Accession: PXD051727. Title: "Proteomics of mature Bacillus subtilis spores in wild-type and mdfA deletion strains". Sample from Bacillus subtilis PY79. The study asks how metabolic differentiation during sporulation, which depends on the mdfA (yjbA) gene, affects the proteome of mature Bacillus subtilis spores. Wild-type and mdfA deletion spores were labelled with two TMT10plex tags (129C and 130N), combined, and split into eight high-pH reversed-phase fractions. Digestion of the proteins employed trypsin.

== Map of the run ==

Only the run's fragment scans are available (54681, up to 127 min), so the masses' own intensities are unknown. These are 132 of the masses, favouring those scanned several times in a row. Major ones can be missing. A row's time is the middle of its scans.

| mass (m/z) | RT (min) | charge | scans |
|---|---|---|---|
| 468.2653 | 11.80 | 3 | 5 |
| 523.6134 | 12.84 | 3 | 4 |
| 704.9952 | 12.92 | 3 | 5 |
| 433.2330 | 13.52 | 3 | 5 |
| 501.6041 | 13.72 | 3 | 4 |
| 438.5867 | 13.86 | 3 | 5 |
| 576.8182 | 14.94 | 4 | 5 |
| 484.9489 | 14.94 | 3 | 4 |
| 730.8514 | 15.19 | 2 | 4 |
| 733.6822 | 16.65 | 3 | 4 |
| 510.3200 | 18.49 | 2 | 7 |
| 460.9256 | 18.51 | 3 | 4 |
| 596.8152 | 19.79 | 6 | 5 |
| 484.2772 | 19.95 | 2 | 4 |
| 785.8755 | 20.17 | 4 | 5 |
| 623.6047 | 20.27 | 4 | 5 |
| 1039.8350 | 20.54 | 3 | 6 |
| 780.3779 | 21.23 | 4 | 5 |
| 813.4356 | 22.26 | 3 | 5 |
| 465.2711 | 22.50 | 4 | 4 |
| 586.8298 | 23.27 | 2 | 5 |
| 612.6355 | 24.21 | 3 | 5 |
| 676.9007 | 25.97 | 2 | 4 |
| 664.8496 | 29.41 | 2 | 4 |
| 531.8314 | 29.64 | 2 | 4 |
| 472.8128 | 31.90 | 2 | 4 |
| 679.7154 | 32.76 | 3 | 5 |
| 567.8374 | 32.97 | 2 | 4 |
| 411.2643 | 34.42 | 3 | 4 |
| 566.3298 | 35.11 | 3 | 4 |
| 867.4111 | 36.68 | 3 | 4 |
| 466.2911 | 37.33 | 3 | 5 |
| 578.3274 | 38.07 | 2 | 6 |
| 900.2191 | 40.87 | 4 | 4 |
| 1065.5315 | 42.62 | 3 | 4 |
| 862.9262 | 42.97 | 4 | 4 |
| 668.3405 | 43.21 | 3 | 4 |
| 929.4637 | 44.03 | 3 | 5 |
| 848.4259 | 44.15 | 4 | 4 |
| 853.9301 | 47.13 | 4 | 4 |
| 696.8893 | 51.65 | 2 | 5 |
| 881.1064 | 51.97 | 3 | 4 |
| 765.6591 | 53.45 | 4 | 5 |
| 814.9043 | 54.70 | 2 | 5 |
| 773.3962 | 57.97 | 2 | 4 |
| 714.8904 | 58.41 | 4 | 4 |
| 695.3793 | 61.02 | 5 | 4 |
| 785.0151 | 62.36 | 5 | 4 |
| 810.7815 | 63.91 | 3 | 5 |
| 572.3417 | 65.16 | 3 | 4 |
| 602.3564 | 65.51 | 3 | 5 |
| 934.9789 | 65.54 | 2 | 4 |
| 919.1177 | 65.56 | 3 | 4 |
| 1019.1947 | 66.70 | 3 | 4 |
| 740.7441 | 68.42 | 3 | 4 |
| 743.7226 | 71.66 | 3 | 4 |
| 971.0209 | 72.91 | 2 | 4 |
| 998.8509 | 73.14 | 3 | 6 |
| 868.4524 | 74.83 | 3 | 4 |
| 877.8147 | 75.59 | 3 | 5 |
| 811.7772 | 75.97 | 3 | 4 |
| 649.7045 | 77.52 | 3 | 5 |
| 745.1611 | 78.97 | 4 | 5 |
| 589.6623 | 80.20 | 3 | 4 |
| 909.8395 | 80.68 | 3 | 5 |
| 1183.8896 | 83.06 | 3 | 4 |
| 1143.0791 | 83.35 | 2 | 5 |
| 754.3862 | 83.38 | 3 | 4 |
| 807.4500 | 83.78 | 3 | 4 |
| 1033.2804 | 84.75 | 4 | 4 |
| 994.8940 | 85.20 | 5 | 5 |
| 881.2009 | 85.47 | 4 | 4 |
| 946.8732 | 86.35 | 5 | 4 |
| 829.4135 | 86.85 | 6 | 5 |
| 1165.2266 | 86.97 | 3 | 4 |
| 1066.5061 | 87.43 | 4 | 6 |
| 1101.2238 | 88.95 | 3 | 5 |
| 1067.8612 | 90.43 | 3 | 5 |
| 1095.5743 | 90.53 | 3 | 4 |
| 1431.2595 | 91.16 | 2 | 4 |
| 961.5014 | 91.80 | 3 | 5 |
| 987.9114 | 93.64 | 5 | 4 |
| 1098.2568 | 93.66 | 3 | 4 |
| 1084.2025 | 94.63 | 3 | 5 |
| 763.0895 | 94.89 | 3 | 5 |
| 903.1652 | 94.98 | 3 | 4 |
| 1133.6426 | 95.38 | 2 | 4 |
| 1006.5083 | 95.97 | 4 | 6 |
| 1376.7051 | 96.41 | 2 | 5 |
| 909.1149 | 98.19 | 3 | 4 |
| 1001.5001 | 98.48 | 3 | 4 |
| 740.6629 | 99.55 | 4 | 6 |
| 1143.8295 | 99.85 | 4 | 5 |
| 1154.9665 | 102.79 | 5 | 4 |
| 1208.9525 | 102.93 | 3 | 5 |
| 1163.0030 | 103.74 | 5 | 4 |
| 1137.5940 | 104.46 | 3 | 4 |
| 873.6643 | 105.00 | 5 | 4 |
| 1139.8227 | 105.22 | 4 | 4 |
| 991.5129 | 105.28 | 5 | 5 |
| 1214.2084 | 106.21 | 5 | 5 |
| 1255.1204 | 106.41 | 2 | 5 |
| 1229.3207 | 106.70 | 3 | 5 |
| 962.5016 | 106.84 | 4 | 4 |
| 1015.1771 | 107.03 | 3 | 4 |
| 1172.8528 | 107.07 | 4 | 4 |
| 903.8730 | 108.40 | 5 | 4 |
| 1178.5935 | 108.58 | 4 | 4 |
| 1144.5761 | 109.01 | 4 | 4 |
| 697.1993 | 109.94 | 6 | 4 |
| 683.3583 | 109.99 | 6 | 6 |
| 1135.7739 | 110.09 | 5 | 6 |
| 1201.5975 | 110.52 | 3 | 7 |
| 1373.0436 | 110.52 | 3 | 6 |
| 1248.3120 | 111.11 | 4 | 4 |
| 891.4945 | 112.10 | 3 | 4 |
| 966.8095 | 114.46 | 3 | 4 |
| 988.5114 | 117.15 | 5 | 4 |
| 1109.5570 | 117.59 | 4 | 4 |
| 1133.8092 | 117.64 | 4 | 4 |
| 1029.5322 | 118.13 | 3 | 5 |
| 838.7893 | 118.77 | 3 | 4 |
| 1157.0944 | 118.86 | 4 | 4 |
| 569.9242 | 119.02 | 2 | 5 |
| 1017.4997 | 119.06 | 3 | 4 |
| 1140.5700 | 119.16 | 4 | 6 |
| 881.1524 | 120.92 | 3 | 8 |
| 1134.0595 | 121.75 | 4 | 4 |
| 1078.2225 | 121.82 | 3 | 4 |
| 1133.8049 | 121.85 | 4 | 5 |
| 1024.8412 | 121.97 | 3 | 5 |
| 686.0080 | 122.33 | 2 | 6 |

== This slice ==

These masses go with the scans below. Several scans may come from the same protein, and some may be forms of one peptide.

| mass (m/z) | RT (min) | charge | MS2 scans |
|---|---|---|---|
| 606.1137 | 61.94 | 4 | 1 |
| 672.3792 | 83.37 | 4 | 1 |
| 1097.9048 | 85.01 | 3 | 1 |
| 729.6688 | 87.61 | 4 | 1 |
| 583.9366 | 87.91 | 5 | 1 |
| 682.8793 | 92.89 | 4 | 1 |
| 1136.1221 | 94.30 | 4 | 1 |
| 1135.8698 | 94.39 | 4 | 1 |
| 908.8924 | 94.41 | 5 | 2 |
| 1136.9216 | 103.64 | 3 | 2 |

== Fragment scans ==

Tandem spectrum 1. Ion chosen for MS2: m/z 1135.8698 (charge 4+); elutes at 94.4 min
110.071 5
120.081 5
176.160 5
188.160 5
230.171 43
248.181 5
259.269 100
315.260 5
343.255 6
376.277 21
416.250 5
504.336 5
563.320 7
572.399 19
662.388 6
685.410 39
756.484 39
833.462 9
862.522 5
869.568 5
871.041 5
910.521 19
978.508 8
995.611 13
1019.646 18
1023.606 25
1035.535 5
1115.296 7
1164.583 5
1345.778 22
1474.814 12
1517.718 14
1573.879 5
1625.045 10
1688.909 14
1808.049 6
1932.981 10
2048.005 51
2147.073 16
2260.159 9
Explained peaks: 376.277 [y1]; 572.399 [y3]; 756.484 [y5]; 869.568 [y6]; 1625.045 [y11]; 416.250 [b1]; 563.320 [b2]; 662.388 [b3]; 1019.646 [b4]; 1345.778 [b7]; 1474.814 [b8]; 1573.879 [b9]; 1688.909 [b10]; 1932.981 [b12]; 2048.005 [b13]; 2147.073 [b14]; 2260.159 [b15]; 120.081 [imm(F)]; 230.171 [cleaved tag]
Shortlist:
  (tmt)-WFVK(tmt)PNDEVDEDDVLAEVQNDK(tmt)AVVEIPSPVK(tmt), high
Protein: Dihydrolipoyllysine-residue acetyltransferase component of pyruvate dehydrogenase complex (pdhC, P21883)

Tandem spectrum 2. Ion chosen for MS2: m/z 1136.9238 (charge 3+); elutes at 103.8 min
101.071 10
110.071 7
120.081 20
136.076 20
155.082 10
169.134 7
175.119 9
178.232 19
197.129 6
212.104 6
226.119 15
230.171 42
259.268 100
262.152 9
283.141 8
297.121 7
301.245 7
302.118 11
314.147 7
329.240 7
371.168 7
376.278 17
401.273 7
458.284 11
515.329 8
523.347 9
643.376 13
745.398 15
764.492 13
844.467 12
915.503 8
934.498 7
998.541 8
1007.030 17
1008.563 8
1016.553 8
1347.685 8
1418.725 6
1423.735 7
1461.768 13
Explained peaks: 376.278 [y1]; 523.347 [y2]; 764.492 [y4]; 1347.685 [y9]; 1418.725 [y10]; 329.240 [b1]; 458.284 [b2]; 745.398 [b5]; 844.467 [b6]; 915.503 [b7]; 1016.553 [b8]; 998.541 [b8-H2O]; 301.245 [a1]; 226.119 [int(APG)]; 101.071 [imm(Q)]; 120.081 [imm(F)]; 136.076 [imm(Y)]; 230.171 [cleaved tag]
Shortlist:
  (tmt)-VEEGTVATVGQTIITFDAPGYEDLQFK(tmt) with a sodium ion in place of a proton (+21.982 Da) (unlocalised), low
Protein: Dihydrolipoyllysine-residue acetyltransferase component of pyruvate dehydrogenase complex (pdhC, P21883), if the peptide is right

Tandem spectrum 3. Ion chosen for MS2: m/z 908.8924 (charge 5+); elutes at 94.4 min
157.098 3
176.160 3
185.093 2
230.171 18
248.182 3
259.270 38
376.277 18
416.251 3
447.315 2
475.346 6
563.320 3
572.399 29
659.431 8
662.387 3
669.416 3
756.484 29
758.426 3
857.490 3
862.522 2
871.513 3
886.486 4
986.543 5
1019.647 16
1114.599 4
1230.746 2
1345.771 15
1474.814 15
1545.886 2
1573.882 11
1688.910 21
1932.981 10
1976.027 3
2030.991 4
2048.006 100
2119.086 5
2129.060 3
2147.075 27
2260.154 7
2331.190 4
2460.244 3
Same neutral mass as scan 1, at another charge and at about the same time. The peaks in common include that scan's b10, b12, b13, b14, b15, y1, y3 and y5.
Explained peaks: 376.277 [y1]; 475.346 [y2]; 572.399 [y3]; 659.431 [y4]; 756.484 [y5]; 416.251 [b1]; 563.320 [b2]; 662.387 [b3]; 1019.647 [b4]; 1230.746 [b6]; 1345.771 [b7]; 1474.814 [b8]; 1573.882 [b9]; 1688.910 [b10]; 1932.981 [b12]; 2048.006 [b13]; 2147.075 [b14]; 2260.154 [b15]; 2331.190 [b16]; 2460.244 [b17]; 2030.991 [b13-NH3]; 2129.060 [b14-H2O]; 1976.027 [b29-H2O 2+]; 1545.886 [a9]; 2119.086 [a14]; 157.098 [int(PS-CO)]; 185.093 [int(PS)]; 230.171 [cleaved tag]
Shortlist:
  (tmt)-WFVK(tmt)PNDEVDEDDVLAEVQNDK(tmt)AVVEIPSPVK(tmt), fairly high
Protein: Dihydrolipoyllysine-residue acetyltransferase component of pyruvate dehydrogenase complex (pdhC, P21883)

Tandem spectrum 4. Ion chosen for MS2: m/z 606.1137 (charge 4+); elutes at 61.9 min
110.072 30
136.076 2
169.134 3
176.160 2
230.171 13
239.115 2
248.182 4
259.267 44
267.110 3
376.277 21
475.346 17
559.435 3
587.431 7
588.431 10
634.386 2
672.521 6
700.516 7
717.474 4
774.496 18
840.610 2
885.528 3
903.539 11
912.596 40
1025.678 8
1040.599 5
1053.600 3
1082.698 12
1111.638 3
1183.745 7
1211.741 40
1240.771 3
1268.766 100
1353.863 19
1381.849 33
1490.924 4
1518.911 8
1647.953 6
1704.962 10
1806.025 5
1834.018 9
Explained peaks: 376.277 [y1]; 475.346 [y2]; 588.431 [y3]; 717.474 [y4]; 774.496 [y5]; 903.539 [y6]; 1040.599 [y7]; 587.431 [b1]; 700.516 [b2]; 912.596 [b4]; 1025.678 [b5]; 1082.698 [b6]; 1211.741 [b7]; 1268.766 [b8]; 1381.849 [b9]; 1518.911 [b10]; 1647.953 [b11]; 1704.962 [b12]; 1834.018 [b13]; 885.528 [y6-H2O]; 559.435 [a1]; 672.521 [a2]; 1183.745 [a7]; 1240.771 [a8]; 1353.863 [a9]; 1490.924 [a10]; 1806.025 [a13]; 239.115 [int(HE-CO)]; 267.110 [int(HE)]; 110.072 [imm(H)]; 230.171 [cleaved tag]
Shortlist:
  (tmt)-K(tmt)LPDIGEGIHEGEIVK(tmt), high
Protein: Dihydrolipoyllysine-residue acetyltransferase component of pyruvate dehydrogenase complex (pdhC, P21883)

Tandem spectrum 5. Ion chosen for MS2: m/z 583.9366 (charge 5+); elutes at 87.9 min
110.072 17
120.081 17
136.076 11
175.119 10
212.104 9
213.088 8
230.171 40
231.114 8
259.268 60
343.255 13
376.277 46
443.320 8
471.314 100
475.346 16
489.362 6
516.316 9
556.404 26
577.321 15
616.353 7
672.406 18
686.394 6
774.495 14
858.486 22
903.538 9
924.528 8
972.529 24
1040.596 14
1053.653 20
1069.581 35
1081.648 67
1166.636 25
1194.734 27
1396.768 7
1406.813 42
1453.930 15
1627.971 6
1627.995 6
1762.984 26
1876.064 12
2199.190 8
Relative to scan 4, the neutral mass is about 494.22 Da heavier. The peaks in common include scan 4's y1, y2, y5, y6 and y7. Shifted by that mass: scan 4's b1 to 1081.648 (b5 here), b2 to 1194.734 (b6 here), b4 to 1406.813 (b8 here), b8 to 1762.984 (b12 here), b9 to 1876.064 (b13 here).
Explained peaks: 376.277 [y1]; 475.346 [y2]; 774.495 [y5]; 903.538 [y6]; 1040.596 [y7]; 1396.768 [y11]; 577.321 [b3]; 1081.648 [b5]; 1194.734 [b6]; 1406.813 [b8]; 1762.984 [b12]; 1876.064 [b13]; 2199.190 [b16]; 1053.653 [a5]; 213.088 [int(PD)]; 110.072 [imm(H)]; 120.081 [imm(F)]; 230.171 [cleaved tag]
Shortlist:
  (tmt)-AFEFK(tmt)LPDIGEGIHEGEIVK(tmt), high
Protein: Dihydrolipoyllysine-residue acetyltransferase component of pyruvate dehydrogenase complex (pdhC, P21883)

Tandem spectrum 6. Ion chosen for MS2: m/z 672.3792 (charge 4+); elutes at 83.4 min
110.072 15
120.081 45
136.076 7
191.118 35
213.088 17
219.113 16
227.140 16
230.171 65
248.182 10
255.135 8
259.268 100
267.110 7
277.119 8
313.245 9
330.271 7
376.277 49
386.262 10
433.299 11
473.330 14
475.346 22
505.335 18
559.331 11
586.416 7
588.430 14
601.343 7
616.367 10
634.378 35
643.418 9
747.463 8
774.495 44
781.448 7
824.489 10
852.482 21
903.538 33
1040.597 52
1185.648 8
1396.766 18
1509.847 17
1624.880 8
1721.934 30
Against scan 5, the neutral mass is about 229.16 Da lighter. Recurring here: scan 5's y1, y2, y5, y6, y7 and y11. Shifted by that mass: that scan's b5 to 852.482.
Explained peaks: 376.277 [y1]; 475.346 [y2]; 588.430 [y3]; 774.495 [y5]; 903.538 [y6]; 1040.597 [y7]; 1396.766 [y11]; 1509.847 [y12]; 1624.880 [y13]; 1721.934 [y14]; 219.113 [b2]; 852.482 [b5]; 191.118 [a2]; 824.489 [a5]; 213.088 [int(PD)]; 267.110 [int(HE)]; 277.119 [int(FE)]; 505.335 [int(FK(tmt))]; 616.367 [int(EFK(tmt)-H2O)]; 634.378 [int(EFK(tmt))]; 747.463 [int(EFK(tmt)L)]; 781.448 [int(FEFK(tmt))]; 110.072 [imm(H)]; 120.081 [imm(F)]; 230.171 [cleaved tag]
Shortlist:
  AFEFK(tmt)LPDIGEGIHEGEIVK(tmt), high
Protein: Dihydrolipoyllysine-residue acetyltransferase component of pyruvate dehydrogenase complex (pdhC, P21883)

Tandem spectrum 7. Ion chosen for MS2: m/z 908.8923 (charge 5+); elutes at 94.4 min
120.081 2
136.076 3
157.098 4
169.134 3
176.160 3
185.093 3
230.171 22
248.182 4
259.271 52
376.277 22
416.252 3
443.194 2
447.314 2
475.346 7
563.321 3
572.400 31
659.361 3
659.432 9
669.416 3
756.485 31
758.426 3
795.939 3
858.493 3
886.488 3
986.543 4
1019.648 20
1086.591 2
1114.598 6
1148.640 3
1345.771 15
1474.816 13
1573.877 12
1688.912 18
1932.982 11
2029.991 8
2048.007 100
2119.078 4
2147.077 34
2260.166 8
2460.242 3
The same precursor as scan 3 and at about the same time. The peaks in common include scan 3's b14, b15, b17, y1, y2, y3, y4 and y5.
Explained peaks: 376.277 [y1]; 475.346 [y2]; 572.400 [y3]; 659.432 [y4]; 756.485 [y5]; 416.252 [b1]; 563.321 [b2]; 1019.648 [b4]; 1345.771 [b7]; 1474.816 [b8]; 1573.877 [b9]; 1688.912 [b10]; 1932.982 [b12]; 2048.007 [b13]; 2147.077 [b14]; 2260.166 [b15]; 2460.242 [b17]; 2029.991 [b13-H2O]; 2119.078 [a14]; 157.098 [int(PS-CO)]; 185.093 [int(PS)]; 120.081 [imm(F)]; 230.171 [cleaved tag]
Shortlist:
  (tmt)-WFVK(tmt)PNDEVDEDDVLAEVQNDK(tmt)AVVEIPSPVK(tmt), fairly high
Protein: Dihydrolipoyllysine-residue acetyltransferase component of pyruvate dehydrogenase complex (pdhC, P21883)

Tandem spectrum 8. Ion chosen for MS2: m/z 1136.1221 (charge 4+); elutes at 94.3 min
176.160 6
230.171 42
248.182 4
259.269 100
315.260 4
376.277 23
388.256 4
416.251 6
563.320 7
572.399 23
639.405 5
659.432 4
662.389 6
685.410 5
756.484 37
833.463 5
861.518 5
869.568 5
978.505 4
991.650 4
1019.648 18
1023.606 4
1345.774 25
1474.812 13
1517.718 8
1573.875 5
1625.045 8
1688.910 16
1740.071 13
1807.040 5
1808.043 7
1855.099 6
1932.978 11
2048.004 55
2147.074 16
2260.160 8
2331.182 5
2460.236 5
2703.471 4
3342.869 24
Compared with scan 1, the neutral mass is about 1.01 Da heavier. Recurring here: scan 1's b13, b14, b15, y1, y3, y5, y6 and y11.
Explained peaks: 376.277 [y1]; 572.399 [y3]; 659.432 [y4]; 756.484 [y5]; 869.568 [y6]; 1625.045 [y11]; 1740.071 [y12]; 1855.099 [y13]; 416.251 [b1]; 563.320 [b2]; 662.389 [b3]; 1019.648 [b4]; 1345.774 [b7]; 1474.812 [b8]; 1573.875 [b9]; 1688.910 [b10]; 1932.978 [b12]; 2048.004 [b13]; 2147.074 [b14]; 2260.160 [b15]; 2331.182 [b16]; 2460.236 [b17]; 388.256 [a1]; 991.650 [a4]; 230.171 [cleaved tag]
Shortlist:
  (tmt)-WFVK(tmt)PNDEVDEDDVLAEVQN(deam)DK(tmt)AVVEIPSPVK(tmt), low
  (tmt)-WFVK(tmt)PNDEVDEDDVLAEVQNDK(tmt)AVVEIPSPVK(tmt) isolated at M+1, very low
The 1 Da shift has two readings: isotope or deamidation.
Protein: Dihydrolipoyllysine-residue acetyltransferase component of pyruvate dehydrogenase complex (pdhC, P21883)

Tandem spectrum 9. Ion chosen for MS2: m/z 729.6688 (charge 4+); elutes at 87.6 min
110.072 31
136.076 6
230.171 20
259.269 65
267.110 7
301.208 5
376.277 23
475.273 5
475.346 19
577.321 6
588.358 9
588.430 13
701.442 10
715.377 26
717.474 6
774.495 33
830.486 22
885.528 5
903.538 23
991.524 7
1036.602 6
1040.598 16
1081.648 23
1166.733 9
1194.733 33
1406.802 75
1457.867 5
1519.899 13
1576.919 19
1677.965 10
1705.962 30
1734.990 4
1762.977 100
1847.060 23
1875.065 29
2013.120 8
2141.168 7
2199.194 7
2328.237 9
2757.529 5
The same neutral mass as scan 5, in a different charge state and at about the same time. Shared peaks include scan 5's b8, b12, b16, y1, y2, y5, y6 and y7.
Explained peaks: 376.277 [y1]; 475.346 [y2]; 588.430 [y3]; 717.474 [y4]; 774.495 [y5]; 903.538 [y6]; 1040.598 [y7]; 301.208 [b1]; 577.321 [b3]; 1081.648 [b5]; 1194.733 [b6]; 1406.802 [b8]; 1519.899 [b9]; 1576.919 [b10]; 1705.962 [b11]; 1762.977 [b12]; 2013.120 [b14]; 2199.194 [b16]; 2328.237 [b17]; 885.528 [y6-H2O]; 1166.733 [a6]; 1677.965 [a11]; 1734.990 [a12]; 267.110 [int(HE)]; 110.072 [imm(H)]; 230.171 [cleaved tag]
Shortlist:
  (tmt)-AFEFK(tmt)LPDIGEGIHEGEIVK(tmt), high
Protein: Dihydrolipoyllysine-residue acetyltransferase component of pyruvate dehydrogenase complex (pdhC, P21883)

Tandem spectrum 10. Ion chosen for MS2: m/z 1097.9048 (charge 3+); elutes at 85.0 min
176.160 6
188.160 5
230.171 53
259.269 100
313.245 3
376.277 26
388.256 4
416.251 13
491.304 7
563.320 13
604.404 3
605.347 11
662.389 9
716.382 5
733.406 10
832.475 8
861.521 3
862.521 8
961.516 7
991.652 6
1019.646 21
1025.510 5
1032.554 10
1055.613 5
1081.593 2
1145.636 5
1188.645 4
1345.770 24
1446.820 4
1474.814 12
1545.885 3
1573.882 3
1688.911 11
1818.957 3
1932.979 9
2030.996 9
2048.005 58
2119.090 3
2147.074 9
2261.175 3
Compared with scan 7, this peptide measures about 1248.73 Da lighter. Shared peaks include that scan's b7, b8, b9, b10, b12, b13, b14 and y1.
Explained peaks: 376.277 [y1]; 491.304 [y2]; 605.347 [y3]; 733.406 [y4]; 832.475 [y5]; 961.516 [y6]; 1032.554 [y7]; 1145.636 [y8]; 416.251 [b1]; 563.320 [b2]; 662.389 [b3]; 1019.646 [b4]; 1345.770 [b7]; 1474.814 [b8]; 1573.882 [b9]; 1688.911 [b10]; 1932.979 [b12]; 2048.005 [b13]; 2147.074 [b14]; 716.382 [y4-NH3]; 2030.996 [b13-NH3]; 388.256 [a1]; 991.652 [a4]; 1446.820 [a8]; 1545.885 [a9]; 2119.090 [a14]; 604.404 [int(FVK(tmt))]; 230.171 [cleaved tag]
Shortlist:
  (tmt)-WFVK(tmt)PNDEVDEDDVLAEVQNDK(tmt), high
Protein: Dihydrolipoyllysine-residue acetyltransferase component of pyruvate dehydrogenase complex (pdhC, P21883)

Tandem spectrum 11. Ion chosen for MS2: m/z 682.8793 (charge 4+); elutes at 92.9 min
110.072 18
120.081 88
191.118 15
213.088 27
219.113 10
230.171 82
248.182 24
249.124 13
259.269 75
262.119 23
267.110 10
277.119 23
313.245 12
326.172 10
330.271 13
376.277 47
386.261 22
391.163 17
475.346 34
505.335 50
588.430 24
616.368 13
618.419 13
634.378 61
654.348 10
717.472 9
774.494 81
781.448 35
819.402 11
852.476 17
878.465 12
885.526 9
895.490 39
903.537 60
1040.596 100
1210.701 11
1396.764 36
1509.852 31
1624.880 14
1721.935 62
Relative to scan 6, the neutral mass is about 42.00 Da heavier. Recurring here: scan 6's y3, y5, y6, y7, y11, y12, y13 and y14.
Explained peaks: 376.277 [y1]; 475.346 [y2]; 588.430 [y3]; 717.472 [y4]; 774.494 [y5]; 903.537 [y6]; 1040.596 [y7]; 1210.701 [y9]; 1396.764 [y11]; 1509.852 [y12]; 1624.880 [y13]; 1721.935 [y14]; 885.526 [y6-H2O]; 213.088 [int(PD)]; 249.124 [int(FE-CO)]; 267.110 [int(HE)]; 277.119 [int(FE)]; 326.172 [int(LPD)]; 505.335 [int(FK(tmt))]; 616.368 [int(EFK(tmt)-H2O)]; 618.419 [int(FK(tmt)L)]; 634.378 [int(EFK(tmt))]; 781.448 [int(FEFK(tmt))]; 110.072 [imm(H)]; 120.081 [imm(F)]; 230.171 [cleaved tag]
Shortlist:
  (ac)-AFEFK(tmt)LPDIGEGIHEGEIVK(tmt), high
Protein: Dihydrolipoyllysine-residue acetyltransferase component of pyruvate dehydrogenase complex (pdhC, P21883)

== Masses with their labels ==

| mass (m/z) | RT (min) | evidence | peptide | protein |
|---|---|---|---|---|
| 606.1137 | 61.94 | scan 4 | (tmt)-K(tmt)LPDIGEGIHEGEIVK(tmt) | pdhC |
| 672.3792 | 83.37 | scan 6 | AFEFK(tmt)LPDIGEGIHEGEIVK(tmt) | pdhC |
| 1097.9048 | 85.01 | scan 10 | (tmt)-WFVK(tmt)PNDEVDEDDVLAEVQNDK(tmt) | pdhC |
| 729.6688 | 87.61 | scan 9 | (tmt)-AFEFK(tmt)LPDIGEGIHEGEIVK(tmt) | pdhC |
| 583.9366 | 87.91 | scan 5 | (tmt)-AFEFK(tmt)LPDIGEGIHEGEIVK(tmt) | pdhC |
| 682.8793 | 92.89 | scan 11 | (ac)-AFEFK(tmt)LPDIGEGIHEGEIVK(tmt) | pdhC |
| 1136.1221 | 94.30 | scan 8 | (tmt)-WFVK(tmt)PNDEVDEDDVLAEVQN(deam)DK(tmt)AVVEIPSPVK(tmt) (uncertain) | pdhC |
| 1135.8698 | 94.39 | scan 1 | (tmt)-WFVK(tmt)PNDEVDEDDVLAEVQNDK(tmt)AVVEIPSPVK(tmt) | pdhC |
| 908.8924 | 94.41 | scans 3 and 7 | (tmt)-WFVK(tmt)PNDEVDEDDVLAEVQNDK(tmt)AVVEIPSPVK(tmt) | pdhC |
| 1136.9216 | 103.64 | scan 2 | (tmt)-VEEGTVATVGQTIITFDAPGYEDLQFK(tmt) and a sodium ion in place of a proton (+21.982 Da), position not fixed by the fragments (only a guess) | pdhC, if the peptide is right |

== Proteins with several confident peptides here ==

- Scans 1, 3, 4, 5, 6, 7, 8, 9, 10 and 11: 4 peptides of Dihydrolipoyllysine-residue acetyltransferase component of pyruvate dehydrogenase complex (pdhC, P21883). These scans cover residues 2-53 of its 442 residues. Scan 2 may belong here too.